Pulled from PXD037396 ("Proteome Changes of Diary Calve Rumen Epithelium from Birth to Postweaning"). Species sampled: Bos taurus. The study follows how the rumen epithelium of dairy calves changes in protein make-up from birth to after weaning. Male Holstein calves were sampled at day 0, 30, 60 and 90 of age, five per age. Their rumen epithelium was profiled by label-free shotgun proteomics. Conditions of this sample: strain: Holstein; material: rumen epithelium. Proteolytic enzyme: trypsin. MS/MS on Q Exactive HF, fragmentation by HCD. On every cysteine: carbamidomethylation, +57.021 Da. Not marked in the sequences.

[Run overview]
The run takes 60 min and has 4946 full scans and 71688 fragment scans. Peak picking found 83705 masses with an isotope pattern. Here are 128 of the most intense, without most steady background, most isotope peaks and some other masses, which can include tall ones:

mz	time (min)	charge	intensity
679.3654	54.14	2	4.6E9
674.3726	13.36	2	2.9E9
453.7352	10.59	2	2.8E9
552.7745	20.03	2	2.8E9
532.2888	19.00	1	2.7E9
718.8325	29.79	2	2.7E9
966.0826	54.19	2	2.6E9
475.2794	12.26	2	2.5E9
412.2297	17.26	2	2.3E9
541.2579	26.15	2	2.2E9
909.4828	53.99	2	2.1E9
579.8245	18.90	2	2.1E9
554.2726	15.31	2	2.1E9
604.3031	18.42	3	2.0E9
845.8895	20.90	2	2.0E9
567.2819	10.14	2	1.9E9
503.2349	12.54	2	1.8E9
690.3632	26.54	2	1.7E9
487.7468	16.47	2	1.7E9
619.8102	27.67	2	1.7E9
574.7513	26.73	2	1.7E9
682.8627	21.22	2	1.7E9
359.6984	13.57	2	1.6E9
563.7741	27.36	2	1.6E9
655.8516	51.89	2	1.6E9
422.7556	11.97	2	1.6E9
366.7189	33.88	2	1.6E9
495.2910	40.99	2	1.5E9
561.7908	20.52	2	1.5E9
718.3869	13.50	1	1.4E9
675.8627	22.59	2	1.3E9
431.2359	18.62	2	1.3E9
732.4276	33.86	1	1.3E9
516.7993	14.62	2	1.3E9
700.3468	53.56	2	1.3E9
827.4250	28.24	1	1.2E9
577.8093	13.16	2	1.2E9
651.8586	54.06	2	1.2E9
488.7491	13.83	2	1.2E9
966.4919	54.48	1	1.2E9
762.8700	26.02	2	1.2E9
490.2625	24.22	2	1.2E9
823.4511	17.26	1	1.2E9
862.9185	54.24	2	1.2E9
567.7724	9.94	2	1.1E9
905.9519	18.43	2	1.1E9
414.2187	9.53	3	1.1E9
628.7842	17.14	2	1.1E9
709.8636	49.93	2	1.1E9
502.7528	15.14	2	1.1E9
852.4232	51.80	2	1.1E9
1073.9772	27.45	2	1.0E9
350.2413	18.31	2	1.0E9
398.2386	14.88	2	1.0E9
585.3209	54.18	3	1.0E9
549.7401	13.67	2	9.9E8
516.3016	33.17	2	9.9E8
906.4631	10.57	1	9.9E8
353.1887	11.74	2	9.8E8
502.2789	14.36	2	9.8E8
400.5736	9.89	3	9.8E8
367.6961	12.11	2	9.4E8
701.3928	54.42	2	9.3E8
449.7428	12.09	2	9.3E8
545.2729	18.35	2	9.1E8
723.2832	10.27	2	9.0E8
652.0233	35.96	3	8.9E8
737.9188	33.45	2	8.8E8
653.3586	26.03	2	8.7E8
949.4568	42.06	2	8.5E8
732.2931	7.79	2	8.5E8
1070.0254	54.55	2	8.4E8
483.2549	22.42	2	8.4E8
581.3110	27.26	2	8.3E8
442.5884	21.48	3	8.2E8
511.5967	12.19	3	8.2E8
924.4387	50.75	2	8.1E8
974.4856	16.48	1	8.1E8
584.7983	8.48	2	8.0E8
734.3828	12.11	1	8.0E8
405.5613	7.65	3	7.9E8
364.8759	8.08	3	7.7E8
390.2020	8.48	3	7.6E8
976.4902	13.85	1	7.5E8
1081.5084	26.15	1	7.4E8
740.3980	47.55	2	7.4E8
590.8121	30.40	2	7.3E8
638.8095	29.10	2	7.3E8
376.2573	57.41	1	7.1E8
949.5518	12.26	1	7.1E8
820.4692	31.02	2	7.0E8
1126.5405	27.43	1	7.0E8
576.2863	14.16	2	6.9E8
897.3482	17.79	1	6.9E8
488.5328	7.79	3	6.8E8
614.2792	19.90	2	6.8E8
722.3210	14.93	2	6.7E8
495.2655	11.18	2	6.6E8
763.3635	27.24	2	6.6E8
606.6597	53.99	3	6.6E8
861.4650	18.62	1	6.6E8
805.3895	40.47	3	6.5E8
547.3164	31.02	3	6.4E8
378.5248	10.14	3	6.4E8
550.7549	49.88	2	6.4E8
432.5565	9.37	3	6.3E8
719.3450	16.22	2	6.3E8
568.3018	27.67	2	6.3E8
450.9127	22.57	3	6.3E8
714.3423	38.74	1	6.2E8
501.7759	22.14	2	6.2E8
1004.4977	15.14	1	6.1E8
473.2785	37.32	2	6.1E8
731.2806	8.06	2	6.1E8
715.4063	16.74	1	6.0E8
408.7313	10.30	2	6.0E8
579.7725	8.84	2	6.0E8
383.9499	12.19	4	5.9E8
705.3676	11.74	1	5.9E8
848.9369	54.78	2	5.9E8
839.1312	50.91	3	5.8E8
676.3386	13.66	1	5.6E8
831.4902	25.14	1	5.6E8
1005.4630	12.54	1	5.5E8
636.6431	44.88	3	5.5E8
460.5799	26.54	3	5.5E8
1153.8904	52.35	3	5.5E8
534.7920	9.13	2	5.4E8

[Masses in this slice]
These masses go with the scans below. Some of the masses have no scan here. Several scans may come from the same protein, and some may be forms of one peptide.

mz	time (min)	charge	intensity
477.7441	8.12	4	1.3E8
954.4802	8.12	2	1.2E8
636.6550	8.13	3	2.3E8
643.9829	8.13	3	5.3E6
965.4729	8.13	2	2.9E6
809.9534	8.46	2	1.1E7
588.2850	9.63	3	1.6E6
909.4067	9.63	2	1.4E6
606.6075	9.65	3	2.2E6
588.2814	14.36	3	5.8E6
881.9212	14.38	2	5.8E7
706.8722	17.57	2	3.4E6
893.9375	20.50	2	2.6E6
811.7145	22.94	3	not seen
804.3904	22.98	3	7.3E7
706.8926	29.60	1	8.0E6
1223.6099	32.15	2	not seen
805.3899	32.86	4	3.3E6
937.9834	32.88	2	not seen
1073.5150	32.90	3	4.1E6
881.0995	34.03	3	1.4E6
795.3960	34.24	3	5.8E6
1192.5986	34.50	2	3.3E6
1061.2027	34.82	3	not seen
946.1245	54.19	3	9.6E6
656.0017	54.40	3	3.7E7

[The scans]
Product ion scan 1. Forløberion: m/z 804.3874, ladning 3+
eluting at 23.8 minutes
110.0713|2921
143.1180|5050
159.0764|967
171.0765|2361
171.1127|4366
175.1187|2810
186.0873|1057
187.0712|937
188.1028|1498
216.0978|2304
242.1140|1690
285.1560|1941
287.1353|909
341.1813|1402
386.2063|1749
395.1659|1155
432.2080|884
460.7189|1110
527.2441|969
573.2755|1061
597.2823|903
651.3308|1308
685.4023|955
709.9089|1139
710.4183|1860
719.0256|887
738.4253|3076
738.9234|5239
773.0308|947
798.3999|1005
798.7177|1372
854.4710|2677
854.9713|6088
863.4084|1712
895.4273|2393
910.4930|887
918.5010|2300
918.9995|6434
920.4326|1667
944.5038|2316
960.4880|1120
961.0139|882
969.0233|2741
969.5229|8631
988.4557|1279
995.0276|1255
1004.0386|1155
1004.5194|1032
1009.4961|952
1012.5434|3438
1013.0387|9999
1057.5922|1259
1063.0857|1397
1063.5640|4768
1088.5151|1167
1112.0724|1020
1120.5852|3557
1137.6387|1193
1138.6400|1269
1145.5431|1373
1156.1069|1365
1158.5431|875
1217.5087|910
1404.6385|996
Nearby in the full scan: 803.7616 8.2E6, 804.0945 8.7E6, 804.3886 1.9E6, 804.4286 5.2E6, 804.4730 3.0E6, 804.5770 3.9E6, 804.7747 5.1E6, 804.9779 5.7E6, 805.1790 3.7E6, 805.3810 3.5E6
Best match: EQHVEHQEAEHLGLQLEQEK
Probability correct: 0.60
From: Involucrin (IVL, A0ABI0P6Q9), if the peptide is right
Assigned peaks: 110.07 [imm(H)]; 944.50 [y8]; 386.21 [y3-H2O]; 798.72 [prec-NH3(3+)]; 1057.59 [y9]; 395.17 [b3]; 798.40 [prec-H2O(3+)]; 1217.51 [b10]

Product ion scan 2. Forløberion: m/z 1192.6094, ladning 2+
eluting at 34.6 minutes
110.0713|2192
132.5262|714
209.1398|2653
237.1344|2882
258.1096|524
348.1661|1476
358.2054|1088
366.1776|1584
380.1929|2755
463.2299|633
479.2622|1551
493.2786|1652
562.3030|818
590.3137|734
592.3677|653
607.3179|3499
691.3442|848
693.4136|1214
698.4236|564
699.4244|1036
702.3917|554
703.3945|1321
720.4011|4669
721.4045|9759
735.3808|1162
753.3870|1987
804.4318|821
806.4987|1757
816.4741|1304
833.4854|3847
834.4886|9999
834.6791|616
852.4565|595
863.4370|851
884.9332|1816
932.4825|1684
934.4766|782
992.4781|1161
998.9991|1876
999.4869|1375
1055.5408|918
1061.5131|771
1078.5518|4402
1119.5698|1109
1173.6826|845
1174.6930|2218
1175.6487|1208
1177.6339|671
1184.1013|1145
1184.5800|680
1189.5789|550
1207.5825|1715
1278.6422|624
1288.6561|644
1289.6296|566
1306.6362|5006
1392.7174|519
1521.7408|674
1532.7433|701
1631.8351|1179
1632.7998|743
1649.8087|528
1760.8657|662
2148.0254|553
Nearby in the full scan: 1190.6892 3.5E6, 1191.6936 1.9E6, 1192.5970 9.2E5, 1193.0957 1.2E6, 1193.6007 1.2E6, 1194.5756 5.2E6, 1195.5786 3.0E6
Best match: HVELQQQESQVPEVHVELQQ
Probability correct: 0.90
From: Involucrin (IVL, A0ABI0P6Q9)
Assigned peaks: 1306.64 [b11]; 1078.55 [y9]; 607.32 [b5]; 237.13 [b2]; 209.14 [a2]; 110.07 [imm(H)]; 753.39 [y6]; 999.00 [b17(2+)]; 884.93 [b15(2+)]; 1207.58 [b10]; 366.18 [b3]; 479.26 [b4]; 348.17 [b3-H2O]; 735.38 [b6]; 992.48 [b8]; 1184.10 [prec-NH3(2+)]; 1119.57 [b19(2+)]; 1055.54 [b18(2+)]; 863.44 [b7]; 691.34 [int PEVHVE]; 934.48 [b16(2+)]; 1061.51 [b9-H2O]; 1632.80 [y14-NH3]; 1532.74 [b13]; 1521.74 [y13]; 1177.63 [y10]; 1760.87 [y15-NH3]; 1288.66 [y11-NH3]; 463.23 [int PEVH]; 1278.64 [a11]; 852.46 [y7]; 1289.63 [b11-NH3]; 2148.03 [y18]; 1189.58 [b10-H2O]; 1649.81 [y14]; 258.11 [y2-NH3]; 1392.72 [y12]

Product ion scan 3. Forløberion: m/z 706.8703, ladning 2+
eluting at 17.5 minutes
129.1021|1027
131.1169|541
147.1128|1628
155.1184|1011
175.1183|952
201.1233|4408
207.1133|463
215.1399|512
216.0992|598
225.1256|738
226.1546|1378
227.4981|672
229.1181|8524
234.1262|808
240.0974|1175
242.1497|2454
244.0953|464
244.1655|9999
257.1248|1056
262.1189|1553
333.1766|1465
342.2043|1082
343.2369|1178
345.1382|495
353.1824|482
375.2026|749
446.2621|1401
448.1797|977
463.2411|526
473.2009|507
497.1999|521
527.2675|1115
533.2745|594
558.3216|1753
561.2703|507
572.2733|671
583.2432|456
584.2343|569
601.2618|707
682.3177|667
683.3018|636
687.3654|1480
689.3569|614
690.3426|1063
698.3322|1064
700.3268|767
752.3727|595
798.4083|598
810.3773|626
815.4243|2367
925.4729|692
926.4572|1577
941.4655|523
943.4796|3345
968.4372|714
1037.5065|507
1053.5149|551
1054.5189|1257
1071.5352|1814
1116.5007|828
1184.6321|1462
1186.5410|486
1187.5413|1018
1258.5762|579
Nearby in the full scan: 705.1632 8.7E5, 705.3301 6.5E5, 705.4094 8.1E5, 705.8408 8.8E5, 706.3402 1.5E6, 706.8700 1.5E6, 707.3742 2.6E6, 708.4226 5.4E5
Best match: VELQQQESQVPK
Probability correct: 0.99
From: Involucrin (IVL, A0ABI0P6Q9)
Assigned peaks: 244.17 [y2]; 229.12 [b2]; 201.12 [a2]; 943.48 [y8]; 242.15 [int LQ]; 815.42 [y7]; 1071.54 [y9]; 558.32 [y5]; 147.11 [y1]; 926.46 [y8-NH3]; 687.37 [y6]; 1184.63 [y10]; 226.15 [y2-H2O]; 1054.52 [y9-NH3]; 343.24 [y3]; 527.27 [y9-H2O(2+)]; 342.20 [b3]; 257.12 [int QQ]; 129.10 [y1-H2O]; 925.47 [y8-H2O]; 216.10 [int SQ]; 798.41 [y7-NH3]; 1053.51 [y9-H2O]; 463.24 [y8-H2O(2+)]; 473.20 [int QQES]; 345.14 [int QES]

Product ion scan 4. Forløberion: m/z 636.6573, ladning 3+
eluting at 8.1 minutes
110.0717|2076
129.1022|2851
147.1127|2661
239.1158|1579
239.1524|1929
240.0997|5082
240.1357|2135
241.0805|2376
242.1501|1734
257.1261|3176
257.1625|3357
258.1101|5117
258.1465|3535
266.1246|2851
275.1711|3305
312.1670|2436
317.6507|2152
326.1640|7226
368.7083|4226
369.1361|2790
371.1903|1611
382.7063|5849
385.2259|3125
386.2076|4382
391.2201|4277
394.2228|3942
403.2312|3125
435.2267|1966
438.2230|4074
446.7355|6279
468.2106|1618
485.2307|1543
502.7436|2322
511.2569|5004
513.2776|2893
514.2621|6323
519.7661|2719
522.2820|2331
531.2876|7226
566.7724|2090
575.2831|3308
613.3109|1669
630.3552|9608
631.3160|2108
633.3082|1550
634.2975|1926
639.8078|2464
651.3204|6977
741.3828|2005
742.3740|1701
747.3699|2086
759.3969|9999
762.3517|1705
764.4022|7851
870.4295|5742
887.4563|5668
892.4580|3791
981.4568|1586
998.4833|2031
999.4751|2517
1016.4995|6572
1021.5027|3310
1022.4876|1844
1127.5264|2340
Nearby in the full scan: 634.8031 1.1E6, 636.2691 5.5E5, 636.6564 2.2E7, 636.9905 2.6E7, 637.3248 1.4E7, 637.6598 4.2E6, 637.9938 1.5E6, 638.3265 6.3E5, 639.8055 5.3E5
Best match: KQHQELQEQEVQQQK
Probability correct: 0.99
From: Involucrin (IVL, A0ABI0P6Q9) (or a close relative)
Assigned peaks: 759.40 [y6]; 630.36 [y5]; 764.40 [b6]; 326.16 [b5(2+)]; 531.29 [y4]; 651.32 [b5]; 1016.50 [y8]; 514.26 [y4-NH3]; 446.74 [b7(2+)]; 382.71 [b6(2+)]; 870.43 [y7-NH3]; 887.46 [y7]; 258.11 [int QE]; 240.10 [int QE-H2O]; 511.26 [b8(2+)]; 386.21 [y3-NH3]; 438.22 [b7-NH3(2+)]; 394.22 [b3]; 892.46 [b7]; 258.15 [y2-NH3]; 257.16 [b2]; 1021.50 [b8]; 575.28 [b9(2+)]; 275.17 [y2]; 257.13 [int QQ]; 403.23 [y3]; 513.28 [y4-H2O]; 129.10 [y1-H2O]; 266.12 [int QH]; 147.11 [y1]; 999.48 [y8-NH3]; 639.81 [b10(2+)]; 1127.53 [y9-NH3]; 522.28 [b4]; 502.74 [b8-NH3(2+)]; 317.65 [b5-NH3(2+)]; 240.14 [b2-NH3]; 566.77 [b9-NH3(2+)]; 747.37 [b6-NH3]; 110.07 [imm(H)]; 998.48 [y8-H2O]; 741.38 [y6-H2O]; 435.23 [y7-H2O(2+)]; 239.15 [b2-H2O]; 634.30 [b5-NH3]; 242.15 [int LQ]; 742.37 [y6-NH3]; 371.19 [int QEL]; 633.31 [b5-H2O]

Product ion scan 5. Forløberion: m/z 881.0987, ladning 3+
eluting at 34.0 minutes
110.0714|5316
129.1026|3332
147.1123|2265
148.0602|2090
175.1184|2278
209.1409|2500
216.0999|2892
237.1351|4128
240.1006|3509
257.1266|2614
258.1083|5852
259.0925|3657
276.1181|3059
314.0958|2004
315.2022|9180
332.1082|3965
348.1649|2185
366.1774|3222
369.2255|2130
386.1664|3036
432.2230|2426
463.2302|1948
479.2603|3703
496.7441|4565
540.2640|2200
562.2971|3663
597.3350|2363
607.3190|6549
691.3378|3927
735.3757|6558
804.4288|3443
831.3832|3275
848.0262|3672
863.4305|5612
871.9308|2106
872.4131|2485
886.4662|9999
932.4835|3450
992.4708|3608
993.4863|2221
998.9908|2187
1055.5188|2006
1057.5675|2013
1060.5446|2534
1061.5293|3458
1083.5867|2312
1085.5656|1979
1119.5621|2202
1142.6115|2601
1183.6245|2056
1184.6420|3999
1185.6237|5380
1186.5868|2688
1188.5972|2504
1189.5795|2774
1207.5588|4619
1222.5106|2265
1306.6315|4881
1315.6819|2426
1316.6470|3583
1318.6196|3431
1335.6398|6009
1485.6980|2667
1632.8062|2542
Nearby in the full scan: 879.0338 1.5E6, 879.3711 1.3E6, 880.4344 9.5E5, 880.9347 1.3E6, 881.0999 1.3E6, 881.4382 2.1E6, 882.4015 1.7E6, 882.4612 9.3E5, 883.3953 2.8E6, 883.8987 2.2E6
Compared with scan 2, the neutral mass is about 257.07 Da heavier. The peaks in common include that scan's b6, b7, b8, b10, b11, b17(2+), b18(2+) and b19(2+). Shifted by that mass: that scan's y9 to 1335.64 (y11 here).
Best match: HVELQQQESQVPEVHVELQQQE
Probability correct: 0.99
From: Involucrin (IVL, A0ABI0P6Q9)
Assigned peaks: 735.38 [b6]; 607.32 [b5]; 1335.64 [y11]; 258.11 [y2-H2O]; 863.43 [b7]; 110.07 [imm(H)]; 1306.63 [b11]; 1207.56 [b10]; 496.74 [b8(2+)]; 237.14 [b2]; 691.34 [int PEVHVE]; 479.26 [b4]; 562.30 [int PEVHV]; 259.09 [y2-NH3]; 992.47 [b8]; 1318.62 [y11-NH3]; 366.18 [b3]; 276.12 [y2]; 386.17 [y3-H2O]; 1189.58 [b10-H2O]; 1632.81 [y14-NH3]; 209.14 [a2]; 432.22 [b7(2+)]; 1119.56 [b19(2+)]; 540.26 [b9(2+)]; 998.99 [b17(2+)]; 348.16 [b3-H2O]; 148.06 [y1]; 1055.52 [b18(2+)]; 463.23 [int PEVH]

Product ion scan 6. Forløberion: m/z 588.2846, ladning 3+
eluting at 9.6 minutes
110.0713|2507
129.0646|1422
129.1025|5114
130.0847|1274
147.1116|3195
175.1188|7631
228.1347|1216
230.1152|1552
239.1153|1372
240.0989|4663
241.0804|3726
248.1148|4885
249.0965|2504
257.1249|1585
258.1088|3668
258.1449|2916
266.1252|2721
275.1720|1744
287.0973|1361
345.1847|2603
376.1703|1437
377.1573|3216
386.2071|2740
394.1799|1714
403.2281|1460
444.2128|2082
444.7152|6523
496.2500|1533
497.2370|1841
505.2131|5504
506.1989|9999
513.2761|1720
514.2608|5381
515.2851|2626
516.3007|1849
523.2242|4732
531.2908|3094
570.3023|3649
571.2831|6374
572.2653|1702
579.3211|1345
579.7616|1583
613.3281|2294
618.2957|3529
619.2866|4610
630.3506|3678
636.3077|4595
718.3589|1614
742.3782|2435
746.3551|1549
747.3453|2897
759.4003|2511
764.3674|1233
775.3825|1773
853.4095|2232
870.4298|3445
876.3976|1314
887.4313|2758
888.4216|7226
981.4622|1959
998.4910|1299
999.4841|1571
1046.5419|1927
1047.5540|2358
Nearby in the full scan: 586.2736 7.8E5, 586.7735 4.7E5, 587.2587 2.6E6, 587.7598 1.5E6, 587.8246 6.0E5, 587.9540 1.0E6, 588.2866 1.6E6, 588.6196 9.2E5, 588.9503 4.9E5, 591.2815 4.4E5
Relative to scan 4, this peptide measures about 145.12 Da lighter. Recurring here: that scan's y1, y2, y3, y4, y5 and y6. Shifted by that mass: scan 4's b4 to 377.16 (b3 here), b5 to 506.20 (b4 here), b6 to 619.29 (b5 here), b7 to 747.35 (b6 here), b8 to 876.40 (b7 here).
Best match: (-17.03)-QHQELQEQEVQQQK
Probability correct: 0.99
From: Involucrin (IVL, A0ABI0P6Q9) (or a close relative)
Assigned peaks: 506.20 [b4]; 514.26 [y4-NH3]; 129.10 [y1-H2O]; 619.29 [b5]; 630.35 [y5]; 870.43 [y7-NH3]; 377.16 [b3]; 147.11 [y1]; 531.29 [y4]; 258.14 [y2-NH3]; 747.35 [b6]; 386.21 [y3-NH3]; 759.40 [y6]; 110.07 [imm(H)]; 249.10 [b2]; 742.38 [y6-NH3]; 613.33 [y5-NH3]; 275.17 [y2]; 513.28 [y4-H2O]; 999.48 [y8-NH3]; 403.23 [y3]; 876.40 [b7]; 998.49 [y8-H2O]; 130.08 [y1-NH3]

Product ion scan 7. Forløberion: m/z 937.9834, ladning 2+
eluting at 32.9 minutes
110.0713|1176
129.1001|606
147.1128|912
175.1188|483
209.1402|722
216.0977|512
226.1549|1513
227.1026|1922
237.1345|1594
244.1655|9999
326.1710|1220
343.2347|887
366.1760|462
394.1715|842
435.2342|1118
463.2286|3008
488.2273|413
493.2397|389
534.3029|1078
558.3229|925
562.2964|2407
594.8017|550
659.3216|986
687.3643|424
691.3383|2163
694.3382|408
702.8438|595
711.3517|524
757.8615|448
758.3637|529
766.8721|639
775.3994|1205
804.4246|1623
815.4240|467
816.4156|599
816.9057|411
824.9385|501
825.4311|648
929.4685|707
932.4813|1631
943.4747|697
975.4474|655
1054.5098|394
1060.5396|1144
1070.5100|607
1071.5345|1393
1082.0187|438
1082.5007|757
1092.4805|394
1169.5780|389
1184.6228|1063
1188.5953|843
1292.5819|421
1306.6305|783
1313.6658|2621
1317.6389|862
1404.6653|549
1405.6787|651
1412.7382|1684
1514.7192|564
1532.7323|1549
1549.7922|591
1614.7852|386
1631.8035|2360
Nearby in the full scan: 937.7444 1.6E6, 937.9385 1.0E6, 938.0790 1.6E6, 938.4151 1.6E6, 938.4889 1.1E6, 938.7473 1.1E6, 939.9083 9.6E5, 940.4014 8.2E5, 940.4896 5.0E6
Compared with scan 3, the neutral mass is about 462.23 Da heavier. Recurring here: scan 3's y2, y3, y5, y6, y7, y8, y9 and y10. Shifted by that mass: that scan's b2 to 691.34 (b6 here), b3 to 804.42 (b7 here).
Best match: PEVHVELQQQESQVPK
Probability correct: 0.99
From: Involucrin (IVL, A0ABI0P6Q9)
Assigned peaks: 244.17 [y2]; 463.23 [b4]; 1313.67 [y11]; 562.30 [b5]; 1631.80 [b14]; 691.34 [b6]; 227.10 [b2]; 1412.74 [y12]; 932.48 [b8]; 804.42 [b7]; 237.13 [int VH]; 1532.73 [b13]; 226.15 [y2-H2O]; 1071.53 [y9]; 326.17 [b3]; 775.40 [y13(2+)]; 110.07 [imm(H)]; 1060.54 [b9]; 435.23 [a4]; 534.30 [a5]; 1184.62 [y10]; 659.32 [b11(2+)]; 558.32 [y5]; 147.11 [y1]; 343.23 [y3]; 1317.64 [b11]; 1188.60 [b10]; 209.14 [int VH-CO]; 929.47 [prec-NH3(2+)]; 943.47 [y8]; 1405.68 [b12 iso1]; 766.87 [b13(2+)]; 702.84 [b12(2+)]; 1549.79 [y13]; 1514.72 [b13-H2O]; 594.80 [b10(2+)]; 1404.67 [b12]; 758.36 [b13-NH3(2+)]; 216.10 [int SQ]; 824.94 [y14(2+)]; 815.42 [y7]; 366.18 [int EVH]; 757.86 [b13-H2O(2+)]; 687.36 [y6]; 1054.51 [y9-NH3]; 1614.79 [b14-NH3]

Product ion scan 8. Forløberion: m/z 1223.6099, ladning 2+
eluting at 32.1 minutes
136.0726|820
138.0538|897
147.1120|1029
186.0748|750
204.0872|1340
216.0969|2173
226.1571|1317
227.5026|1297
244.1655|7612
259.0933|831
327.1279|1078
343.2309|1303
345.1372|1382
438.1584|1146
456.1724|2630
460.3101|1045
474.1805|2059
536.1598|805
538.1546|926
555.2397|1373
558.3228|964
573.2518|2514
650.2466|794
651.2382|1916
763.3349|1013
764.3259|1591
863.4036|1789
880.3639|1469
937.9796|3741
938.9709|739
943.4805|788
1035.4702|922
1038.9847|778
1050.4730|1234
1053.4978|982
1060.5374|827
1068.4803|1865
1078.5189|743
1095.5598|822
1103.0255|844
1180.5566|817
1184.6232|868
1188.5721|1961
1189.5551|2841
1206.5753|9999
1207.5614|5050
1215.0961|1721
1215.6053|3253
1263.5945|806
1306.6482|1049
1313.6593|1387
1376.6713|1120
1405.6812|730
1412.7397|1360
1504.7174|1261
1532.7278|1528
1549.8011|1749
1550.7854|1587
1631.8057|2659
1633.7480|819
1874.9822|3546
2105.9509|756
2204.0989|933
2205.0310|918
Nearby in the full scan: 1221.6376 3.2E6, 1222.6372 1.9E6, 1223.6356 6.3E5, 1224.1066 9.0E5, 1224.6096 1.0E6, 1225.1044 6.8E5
Compared with scan 7, this peptide measures about 571.25 Da heavier. Shared peaks include that scan's y2, y3, y5, y8, y10, y11, y12 and y13. Moved by the same mass: scan 7's b9 to 1631.81 (b14 here).
Best match: QESQVPEVHVELQQQESQVPK
Probability correct: 0.99
From: Involucrin (IVL, A0ABI0P6Q9)
Assigned peaks: 244.17 [y2]; 937.98 [y16(2+)]; 1874.98 [y16]; 1215.61 [prec-NH3(2+) iso1]; 1631.81 [b14]; 456.17 [b4-NH3]; 1549.80 [y13]; 1215.10 [prec-NH3(2+)]; 1313.66 [y11]; 345.14 [b3]; 555.24 [b5-NH3]; 1412.74 [y12]; 343.23 [y3]; 327.13 [b3-H2O]; 147.11 [y1]; 558.32 [y5]; 1184.62 [y10]; 943.48 [y8]

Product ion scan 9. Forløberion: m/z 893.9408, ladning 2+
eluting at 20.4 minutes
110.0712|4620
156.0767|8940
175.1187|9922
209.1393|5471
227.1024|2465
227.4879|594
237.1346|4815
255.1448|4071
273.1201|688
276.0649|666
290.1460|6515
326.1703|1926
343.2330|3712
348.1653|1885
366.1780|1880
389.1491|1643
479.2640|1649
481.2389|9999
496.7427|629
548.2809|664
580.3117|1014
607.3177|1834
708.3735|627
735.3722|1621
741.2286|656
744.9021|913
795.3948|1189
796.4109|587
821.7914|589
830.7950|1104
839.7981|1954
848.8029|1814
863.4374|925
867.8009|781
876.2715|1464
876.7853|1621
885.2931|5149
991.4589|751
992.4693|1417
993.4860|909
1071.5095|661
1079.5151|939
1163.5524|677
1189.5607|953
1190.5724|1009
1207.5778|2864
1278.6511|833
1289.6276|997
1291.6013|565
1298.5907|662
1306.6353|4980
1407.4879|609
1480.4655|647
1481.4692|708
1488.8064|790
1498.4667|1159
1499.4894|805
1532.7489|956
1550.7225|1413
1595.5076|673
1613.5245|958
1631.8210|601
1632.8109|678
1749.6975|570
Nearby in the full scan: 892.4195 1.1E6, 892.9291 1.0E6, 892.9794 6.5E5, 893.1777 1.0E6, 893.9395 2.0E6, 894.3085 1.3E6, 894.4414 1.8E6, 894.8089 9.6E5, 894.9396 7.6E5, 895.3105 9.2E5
Against scan 2, this peptide measures about 597.34 Da lighter. The peaks in common include scan 2's b4, b5, b6, b7, b8, b10, b11 and b13. Shifted by that mass: scan 2's y12 to 795.39 (y7 here).
Best match: HVELQQQESQVPEVH
Probability correct: 0.99
From: Involucrin (IVL, A0ABI0P6Q9)
Assigned peaks: 481.24 [y4]; 156.08 [y1]; 209.14 [a2]; 1306.64 [b11]; 237.13 [b2]; 110.07 [imm(H)]; 255.14 [y2]; 1207.58 [b10]; 227.10 [int PE]; 326.17 [int VPE]; 348.17 [b3-H2O]; 366.18 [b3]; 607.32 [b5]; 479.26 [b4]; 735.37 [b6]; 992.47 [b8]; 1550.72 [y13]; 795.39 [y7]; 580.31 [y5]; 1190.57 [b10-H2O iso1]; 1289.63 [b11-NH3]; 1532.75 [b13]; 1189.56 [b10-H2O]; 1079.52 [b9]; 863.44 [b7]; 1278.65 [a11]; 1632.81 [y14-NH3]; 1163.55 [y10-NH3]; 496.74 [b8(2+)]; 708.37 [y6]; 1631.82 [b14]; 1291.60 [y11-NH3]

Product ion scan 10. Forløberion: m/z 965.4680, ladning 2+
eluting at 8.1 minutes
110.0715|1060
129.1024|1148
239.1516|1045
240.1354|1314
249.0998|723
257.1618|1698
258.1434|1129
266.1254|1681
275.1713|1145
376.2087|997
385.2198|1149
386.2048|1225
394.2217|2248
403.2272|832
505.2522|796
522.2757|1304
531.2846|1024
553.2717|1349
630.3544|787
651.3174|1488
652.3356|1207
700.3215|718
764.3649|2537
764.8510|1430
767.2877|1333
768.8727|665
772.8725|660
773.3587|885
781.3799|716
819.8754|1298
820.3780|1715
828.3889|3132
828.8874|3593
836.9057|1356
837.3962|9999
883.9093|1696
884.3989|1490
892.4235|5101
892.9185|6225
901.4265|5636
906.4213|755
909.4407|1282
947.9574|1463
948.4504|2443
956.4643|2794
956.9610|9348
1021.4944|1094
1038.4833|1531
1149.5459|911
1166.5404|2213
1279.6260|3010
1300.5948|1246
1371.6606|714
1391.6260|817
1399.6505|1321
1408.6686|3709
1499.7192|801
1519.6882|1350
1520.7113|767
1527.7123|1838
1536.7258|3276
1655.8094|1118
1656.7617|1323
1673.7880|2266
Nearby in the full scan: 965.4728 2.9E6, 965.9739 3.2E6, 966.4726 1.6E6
Relative to scan 4, this peptide measures about 21.97 Da heavier. Recurring here: that scan's b3, b4, b5, b8, y2, y3, y4 and y5. Moved by the same mass: that scan's y6 to 781.38, y7 to 909.44, y8 to 1038.48.
Best match: KQHQELQEQEVQQQK plus a sodium ion in place of a proton (+21.982 Da), site not determined
Probability correct: 0.90
From: Involucrin (IVL, A0ABI0P6Q9) (or a close relative)
Assigned peaks: 837.40 [y13(2+)]; 956.96 [prec-NH3(2+)]; 892.92 [y14-NH3(2+)]; 901.43 [y14(2+)]; 892.42 [b14(2+)]; 1408.67 [y11]; 828.89 [y13-NH3(2+)]; 1536.73 [y12]; 828.39 [b13(2+)]; 1279.63 [y10]; 956.46 [prec-H2O(2+)]; 764.36 [b12(2+)]; 1673.79 [y13]; 394.22 [b3]; 1166.54 [y9]; 1527.71 [b12]; 820.38 [b13-NH3(2+) iso1]; 257.16 [b2]; 883.91 [b14-NH3(2+)]; 266.13 [int QH]; 1038.48 [y8]; 651.32 [b5]; 1519.69 [y12-NH3]; 1656.76 [y13-NH3]; 1399.65 [b11]; 240.14 [b2-NH3]; 522.28 [b4]; 819.88 [b13-NH3(2+)]; 909.44 [y7]; 1300.59 [b10]; 386.20 [y3-NH3]; 385.22 [y3-H2O]; 129.10 [y1-H2O]; 275.17 [y2]; 258.14 [y2-NH3]; 1021.49 [b8]; 110.07 [imm(H)]; 239.15 [b2-H2O]; 531.28 [y4]; 376.21 [b3-H2O]; 1149.55 [b9]; 403.23 [y3]; 1391.63 [y11-NH3]; 1499.72 [a12]; 505.25 [b4-NH3]; 630.35 [y5]; 700.32 [b11(2+)]; 781.38 [y6]; 1371.66 [a11]; 768.87 [y12(2+)]

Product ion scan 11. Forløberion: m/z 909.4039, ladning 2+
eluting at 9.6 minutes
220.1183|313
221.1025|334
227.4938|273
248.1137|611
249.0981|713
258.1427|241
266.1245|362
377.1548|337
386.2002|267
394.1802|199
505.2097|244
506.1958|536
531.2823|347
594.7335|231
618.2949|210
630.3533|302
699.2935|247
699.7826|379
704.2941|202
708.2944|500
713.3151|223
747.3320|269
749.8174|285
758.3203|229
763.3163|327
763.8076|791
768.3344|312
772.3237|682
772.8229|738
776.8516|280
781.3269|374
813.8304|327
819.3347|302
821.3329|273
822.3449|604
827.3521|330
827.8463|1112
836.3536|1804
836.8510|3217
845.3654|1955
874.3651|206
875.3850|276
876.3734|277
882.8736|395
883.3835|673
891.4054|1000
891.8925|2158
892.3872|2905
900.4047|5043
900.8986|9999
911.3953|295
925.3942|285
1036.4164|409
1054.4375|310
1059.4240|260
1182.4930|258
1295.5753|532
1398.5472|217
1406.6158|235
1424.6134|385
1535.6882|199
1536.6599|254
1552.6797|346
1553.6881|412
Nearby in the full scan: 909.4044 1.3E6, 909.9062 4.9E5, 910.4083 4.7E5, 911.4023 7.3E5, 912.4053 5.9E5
Against scan 4, the neutral mass is about 90.16 Da lighter. Shared peaks include that scan's y4 and y5. Moved by the same mass, divided by the ion's charge: that scan's b10(2+) to 594.73 (b9(2+) here).
Best match: QHQELQEQEVQQQK plus a calcium ion in place of two protons (+37.947 Da), site not determined
Probability correct: 0.90
From: Involucrin (IVL, A0ABI0P6Q9) (or a close relative)
Assigned peaks: 900.90 [prec-NH3(2+)]; 900.40 [prec-H2O(2+)]; 836.85 [y13-NH3(2+)]; 845.37 [y13(2+)]; 836.35 [b13(2+)]; 827.85 [b13-NH3(2+)]; 763.81 [b12-NH3(2+)]; 772.82 [b12(2+) iso1]; 249.10 [b2-NH3]; 772.32 [b12(2+)]; 248.11 [b2-H2O]; 506.20 [b4-NH3]; 1295.58 [y10]; 708.29 [b11(2+)]; 1553.69 [y12 iso1]; 1036.42 [y8-H2O]; 1424.61 [y11]; 699.78 [b11-NH3(2+)]; 266.12 [b2]; 531.28 [y4]; 1552.68 [y12]; 377.15 [b3-NH3]; 827.35 [b13-H2O(2+)]; 763.32 [b12-H2O(2+)]; 768.33 [y12-NH3(2+)]; 1054.44 [y8]; 630.35 [y5]; 925.39 [y7]; 776.85 [y12(2+)]; 876.37 [b7-NH3]; 875.39 [b7-H2O]; 747.33 [b6-NH3]; 386.20 [y3-NH3]; 1182.49 [y9]; 699.29 [b11-H2O(2+)]; 505.21 [b4-H2O]; 258.14 [y2-NH3]; 1406.62 [y11-H2O]; 594.73 [b9(2+)]; 1398.55 [b11-NH3]; 618.29 [b5-H2O]; 704.29 [y11-NH3(2+)]; 1535.69 [y12-NH3]; 394.18 [b3]

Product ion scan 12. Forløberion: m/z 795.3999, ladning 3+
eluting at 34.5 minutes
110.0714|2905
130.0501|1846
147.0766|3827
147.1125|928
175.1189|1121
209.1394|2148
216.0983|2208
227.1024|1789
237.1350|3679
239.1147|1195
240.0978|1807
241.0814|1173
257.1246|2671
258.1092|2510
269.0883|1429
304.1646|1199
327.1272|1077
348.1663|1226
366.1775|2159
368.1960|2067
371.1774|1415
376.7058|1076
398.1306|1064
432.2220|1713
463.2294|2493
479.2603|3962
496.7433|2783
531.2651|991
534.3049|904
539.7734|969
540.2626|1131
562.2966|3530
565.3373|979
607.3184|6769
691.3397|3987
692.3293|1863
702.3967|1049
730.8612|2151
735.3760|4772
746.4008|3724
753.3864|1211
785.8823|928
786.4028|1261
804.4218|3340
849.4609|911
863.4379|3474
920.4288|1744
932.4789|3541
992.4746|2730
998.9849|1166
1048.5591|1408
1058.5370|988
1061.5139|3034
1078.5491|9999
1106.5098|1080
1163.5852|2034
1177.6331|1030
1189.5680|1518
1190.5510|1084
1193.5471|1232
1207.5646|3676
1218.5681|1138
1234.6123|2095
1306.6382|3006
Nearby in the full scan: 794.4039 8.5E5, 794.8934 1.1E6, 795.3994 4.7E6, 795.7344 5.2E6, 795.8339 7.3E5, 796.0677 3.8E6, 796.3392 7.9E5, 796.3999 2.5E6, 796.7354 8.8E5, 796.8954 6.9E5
Same neutral mass as scan 2, in a different charge state and at about the same time. The peaks in common include scan 2's b7, b8, b10, b11, b17(2+), y6, y9 and y10.
Best match: HVELQQQESQVPEVHVELQQ
Probability correct: 0.99
From: Involucrin (IVL, A0ABI0P6Q9)
Assigned peaks: 1078.55 [y9]; 607.32 [b5]; 735.38 [b6]; 691.34 [int PEVHVE]; 479.26 [b4]; 147.08 [y1]; 237.14 [b2]; 1207.56 [b10]; 562.30 [int PEVHV]; 863.44 [b7]; 1061.51 [b9-H2O]; 1306.64 [b11]; 110.07 [imm(H)]; 496.74 [b8(2+)]; 992.47 [b8]; 257.12 [y2-H2O]; 258.11 [y2-NH3]; 463.23 [int PEVH]; 216.10 [int SQ]; 366.18 [b3]; 209.14 [a2]; 368.20 [b6(2+)]; 130.05 [y1-NH3]; 227.10 [int PE]; 432.22 [b7(2+)]; 1189.57 [b10-H2O]; 348.17 [b3-H2O]; 753.39 [y6]; 304.16 [b5(2+)]; 998.98 [b17(2+)]; 540.26 [b9(2+)]; 1190.55 [b10-NH3]; 1177.63 [y10]; 531.27 [y9-NH3(2+)]; 539.77 [y9(2+)]

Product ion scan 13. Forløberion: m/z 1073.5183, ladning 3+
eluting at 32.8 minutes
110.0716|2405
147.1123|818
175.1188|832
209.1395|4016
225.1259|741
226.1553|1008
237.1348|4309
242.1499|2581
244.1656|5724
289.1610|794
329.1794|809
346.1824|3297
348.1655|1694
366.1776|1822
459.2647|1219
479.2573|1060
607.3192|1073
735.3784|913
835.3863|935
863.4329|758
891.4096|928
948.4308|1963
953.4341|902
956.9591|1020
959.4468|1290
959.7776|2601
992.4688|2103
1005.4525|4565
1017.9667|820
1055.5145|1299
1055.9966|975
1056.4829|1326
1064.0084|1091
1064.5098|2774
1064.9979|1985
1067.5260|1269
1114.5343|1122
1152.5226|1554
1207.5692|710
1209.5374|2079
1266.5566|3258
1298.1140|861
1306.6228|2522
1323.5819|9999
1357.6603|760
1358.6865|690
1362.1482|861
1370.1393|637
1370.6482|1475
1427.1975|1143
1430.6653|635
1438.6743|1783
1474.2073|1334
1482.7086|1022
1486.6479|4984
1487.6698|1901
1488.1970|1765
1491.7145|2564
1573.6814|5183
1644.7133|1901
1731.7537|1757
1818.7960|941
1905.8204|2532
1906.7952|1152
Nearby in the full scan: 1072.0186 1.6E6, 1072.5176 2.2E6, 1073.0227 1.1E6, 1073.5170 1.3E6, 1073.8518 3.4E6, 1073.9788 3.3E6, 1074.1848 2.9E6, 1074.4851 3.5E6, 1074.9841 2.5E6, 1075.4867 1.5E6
Compared with scan 5, this peptide measures about 577.26 Da heavier. The peaks in common include scan 5's b3, b4, b5, b6, b7, b8, b10 and b11.
Best match: HVELQQQESQVPEVHVELQQQESQVPK with a calcium ion in place of two protons (+37.947 Da) (unlocalised)
Probability correct: 0.90
From: Involucrin (IVL, A0ABI0P6Q9)
Assigned peaks: 244.17 [y2]; 237.13 [b2]; 209.14 [a2]; 1491.71 [y25(2+)]; 1306.62 [b11]; 110.07 [imm(H)]; 992.47 [b8]; 948.43 [y16-NH3(2+)]; 366.18 [b3]; 1438.67 [b24(2+)]; 1488.20 [b25(2+)]; 348.17 [b3-H2O]; 1370.65 [y23(2+)]; 1067.53 [prec-H2O(3+)]; 1427.20 [y24(2+)]; 607.32 [b5]; 479.26 [b4]; 1482.71 [y25-H2O(2+)]; 956.96 [y16(2+)]; 226.16 [y2-H2O]; 835.39 [b14(2+)]; 735.38 [b6]; 953.43 [b16(2+)]; 1298.11 [y22-NH3(2+)]; 1362.15 [y23-NH3(2+)]; 1017.97 [b17(2+)]; 147.11 [y1]; 863.43 [b7]; 1207.57 [b10]

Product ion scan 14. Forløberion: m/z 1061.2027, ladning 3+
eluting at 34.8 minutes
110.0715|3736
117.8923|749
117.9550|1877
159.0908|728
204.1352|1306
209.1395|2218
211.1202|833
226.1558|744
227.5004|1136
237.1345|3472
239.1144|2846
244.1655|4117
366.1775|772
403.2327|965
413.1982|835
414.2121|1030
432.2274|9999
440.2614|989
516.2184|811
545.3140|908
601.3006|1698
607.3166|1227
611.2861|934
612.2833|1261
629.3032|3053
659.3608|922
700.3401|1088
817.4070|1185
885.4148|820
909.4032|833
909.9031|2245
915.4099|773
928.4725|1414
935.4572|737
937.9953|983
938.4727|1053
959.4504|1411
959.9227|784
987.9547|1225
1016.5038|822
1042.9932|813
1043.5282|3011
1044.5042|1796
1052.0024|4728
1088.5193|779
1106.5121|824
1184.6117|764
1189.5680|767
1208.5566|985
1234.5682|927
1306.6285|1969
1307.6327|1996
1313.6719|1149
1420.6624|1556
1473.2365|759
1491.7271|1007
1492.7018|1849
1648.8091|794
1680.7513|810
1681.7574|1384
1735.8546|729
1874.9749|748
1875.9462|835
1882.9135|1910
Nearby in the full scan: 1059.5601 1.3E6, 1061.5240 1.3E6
Best match: HVELQQQESQ(+0.98)VPEVHVELQQQESQVPK
Probability correct: 0.25
Other candidates: HVELQQQESQVPEVHVELQQQESQVPK isolated at M+1 (confidence 0.25); HVELQQQ(+0.98)ESQVPEVHVELQQQESQVPK (confidence 0.20); HVELQQ(+0.98)QESQVPEVHVELQQQESQVPK (confidence 0.15)
From: Involucrin (IVL, A0ABI0P6Q9)
Assigned peaks (best match): 432.23 [b7(2+)]; 244.17 [y2]; 110.07 [imm(H)]; 237.13 [b2]; 1043.53 [y18-NH3(2+)]; 209.14 [a2]; 1307.63 [b11]; 607.32 [b5]; 1313.67 [y11]; 1208.56 [b10]; 938.00 [y16(2+)]; 885.41 [b15(2+)]; 366.18 [b3]; 1184.61 [y10]; 1473.24 [y25(2+)]; 1874.97 [y16]; 226.16 [y2-H2O]

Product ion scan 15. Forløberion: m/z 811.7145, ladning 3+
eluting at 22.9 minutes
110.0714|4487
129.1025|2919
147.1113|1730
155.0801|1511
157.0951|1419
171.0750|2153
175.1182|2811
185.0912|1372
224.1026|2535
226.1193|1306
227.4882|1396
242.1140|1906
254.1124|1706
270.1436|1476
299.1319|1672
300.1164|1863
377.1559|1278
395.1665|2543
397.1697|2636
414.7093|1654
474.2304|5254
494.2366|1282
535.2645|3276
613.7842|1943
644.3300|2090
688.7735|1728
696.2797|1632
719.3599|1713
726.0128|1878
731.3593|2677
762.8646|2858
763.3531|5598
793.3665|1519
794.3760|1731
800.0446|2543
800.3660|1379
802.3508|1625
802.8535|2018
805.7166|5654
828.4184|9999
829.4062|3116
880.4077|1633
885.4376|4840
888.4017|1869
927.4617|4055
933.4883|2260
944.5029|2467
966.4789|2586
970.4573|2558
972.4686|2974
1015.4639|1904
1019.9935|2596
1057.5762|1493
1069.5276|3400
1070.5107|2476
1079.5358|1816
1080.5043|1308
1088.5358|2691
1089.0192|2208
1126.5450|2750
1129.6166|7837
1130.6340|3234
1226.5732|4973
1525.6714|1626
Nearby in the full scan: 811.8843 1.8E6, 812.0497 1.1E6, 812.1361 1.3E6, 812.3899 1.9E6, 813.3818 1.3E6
Best match: EQHVEHQEAEHLGLQLEQEK + a sodium ion in place of a proton (+21.982 Da) (site open)
Probability correct: 0.40
From: Involucrin (IVL, A0ABI0P6Q9), if the peptide is right
Assigned peaks: 828.42 [y14-H2O(2+)]; 805.72 [prec-H2O(3+)]; 110.07 [imm(H)]; 927.46 [y8-NH3]; 129.10 [y1-H2O]; 1088.54 [y18(2+)]; 1019.99 [y17(2+)]; 970.46 [y16(2+)]; 395.17 [b3]; 1070.51 [b18-H2O(2+)]; 944.50 [y8]; 1015.46 [b17(2+)]; 726.01 [y18(3+)]; 888.40 [b7]; 1079.54 [y18-H2O(2+)]; 147.11 [y1]; 688.77 [b11(2+)]; 1057.58 [y9]; 494.24 [b4]; 377.16 [b3-H2O]

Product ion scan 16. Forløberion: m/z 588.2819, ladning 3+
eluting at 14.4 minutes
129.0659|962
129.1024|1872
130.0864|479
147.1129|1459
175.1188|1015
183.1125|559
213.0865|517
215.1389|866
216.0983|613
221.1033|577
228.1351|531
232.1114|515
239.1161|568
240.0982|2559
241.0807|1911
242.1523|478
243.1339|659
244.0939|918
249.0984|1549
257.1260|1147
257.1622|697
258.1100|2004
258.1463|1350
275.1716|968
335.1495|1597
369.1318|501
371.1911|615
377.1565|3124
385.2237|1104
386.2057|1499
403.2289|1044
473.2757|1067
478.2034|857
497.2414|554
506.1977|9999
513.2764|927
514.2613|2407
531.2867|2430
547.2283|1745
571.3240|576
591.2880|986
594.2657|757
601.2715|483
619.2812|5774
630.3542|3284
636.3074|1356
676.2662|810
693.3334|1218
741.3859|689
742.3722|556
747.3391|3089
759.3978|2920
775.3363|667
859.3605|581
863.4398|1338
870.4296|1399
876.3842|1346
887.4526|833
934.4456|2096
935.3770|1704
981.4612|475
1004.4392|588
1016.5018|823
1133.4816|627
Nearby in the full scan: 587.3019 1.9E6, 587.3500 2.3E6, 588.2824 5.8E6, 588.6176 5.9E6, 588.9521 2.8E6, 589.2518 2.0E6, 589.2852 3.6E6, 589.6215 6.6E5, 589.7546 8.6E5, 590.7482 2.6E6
The same precursor as scan 6, but 5 min later. Recurring here: that scan's b6, b7, y1, y2, y3, y4, y5 and y6.
Best match: (-17.03)-QHQELQEQEVQQQK
Probability correct: 0.99
From: Involucrin (IVL, A0ABI0P6Q9) (or a close relative)
Assigned peaks: 506.20 [b4]; 619.28 [b5]; 630.35 [y5]; 377.16 [b3]; 747.34 [b6]; 759.40 [y6]; 240.10 [int QE-H2O]; 531.29 [y4]; 514.26 [y4-NH3]; 258.11 [int QE]; 129.10 [y1-H2O]; 249.10 [b2]; 386.21 [y3-NH3]; 147.11 [y1]; 870.43 [y7-NH3]; 258.15 [y2-NH3]; 876.38 [b7]; 257.13 [int QQ]; 403.23 [y3]; 591.29 [a5]; 275.17 [y2]; 513.28 [y4-H2O]; 215.14 [int EL-CO]; 478.20 [a4]; 887.45 [y7]; 1016.50 [y8]; 257.16 [y2-H2O]; 741.39 [y6-H2O]; 243.13 [int EL]; 1133.48 [b9]; 371.19 [int QEL]; 1004.44 [b8]; 859.36 [b7-NH3]; 221.10 [a2]; 742.37 [y6-NH3]; 228.14 [int VQ]; 601.27 [b5-H2O]; 130.09 [y1-NH3]

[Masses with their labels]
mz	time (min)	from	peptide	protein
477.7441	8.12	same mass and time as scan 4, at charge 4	KQHQELQEQEVQQQK	IVL (or a close relative)
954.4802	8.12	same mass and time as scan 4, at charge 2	KQHQELQEQEVQQQK	IVL (or a close relative)
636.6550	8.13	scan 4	KQHQELQEQEVQQQK	IVL (or a close relative)
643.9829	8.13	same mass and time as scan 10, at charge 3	KQHQELQEQEVQQQK and a sodium ion in place of a proton (+21.982 Da), position not fixed by the fragments	IVL (or a close relative)
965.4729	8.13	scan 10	KQHQELQEQEVQQQK, carrying a sodium ion in place of a proton (+21.982 Da) at an undetermined site	IVL (or a close relative)
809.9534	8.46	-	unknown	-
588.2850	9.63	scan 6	(-17.03)-QHQELQEQEVQQQK	IVL (or a close relative)
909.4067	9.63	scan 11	QHQELQEQEVQQQK with a calcium ion in place of two protons (+37.947 Da) (unlocalised)	IVL (or a close relative)
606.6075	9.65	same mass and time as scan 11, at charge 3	QHQELQEQEVQQQK with a calcium ion in place of two protons (+37.947 Da) (unlocalised)	IVL (or a close relative)
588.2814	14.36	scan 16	(-17.03)-QHQELQEQEVQQQK	IVL (or a close relative)
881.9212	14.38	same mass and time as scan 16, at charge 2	(-17.03)-QHQELQEQEVQQQK	IVL (or a close relative)
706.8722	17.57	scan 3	VELQQQESQVPK	IVL
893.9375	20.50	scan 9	HVELQQQESQVPEVH	IVL
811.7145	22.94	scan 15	EQHVEHQEAEHLGLQLEQEK plus a sodium ion in place of a proton (+21.982 Da), site not determined (only a guess)	IVL, if the peptide is right
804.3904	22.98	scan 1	EQHVEHQEAEHLGLQLEQEK (uncertain)	IVL, if the peptide is right
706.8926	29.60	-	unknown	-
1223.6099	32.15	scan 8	QESQVPEVHVELQQQESQVPK	IVL
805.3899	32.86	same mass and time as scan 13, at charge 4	HVELQQQESQVPEVHVELQQQESQVPK + a calcium ion in place of two protons (+37.947 Da) (site open)	IVL
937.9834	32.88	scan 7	PEVHVELQQQESQVPK	IVL
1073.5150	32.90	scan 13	HVELQQQESQVPEVHVELQQQESQVPK, carrying a calcium ion in place of two protons (+37.947 Da) at an undetermined site	IVL
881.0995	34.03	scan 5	HVELQQQESQVPEVHVELQQQE	IVL
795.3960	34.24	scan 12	HVELQQQESQVPEVHVELQQ	IVL
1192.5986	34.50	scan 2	HVELQQQESQVPEVHVELQQ	IVL
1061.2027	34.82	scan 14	HVELQQQESQ(+0.98)VPEVHVELQQQESQVPK (modification uncertain)	IVL
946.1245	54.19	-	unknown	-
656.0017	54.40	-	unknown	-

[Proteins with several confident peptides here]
- Scans 2, 3, 4, 5, 6, 7, 8, 9, 10, 11, 12, 13, 14 and 16: 9 peptides of Involucrin (IVL, A0ABI0P6Q9). These scans cover residues 269-295 and 300-314 of its 422 residues. 2 of the peptides could also come from a close relative. Scans 1 and 15 may belong here too.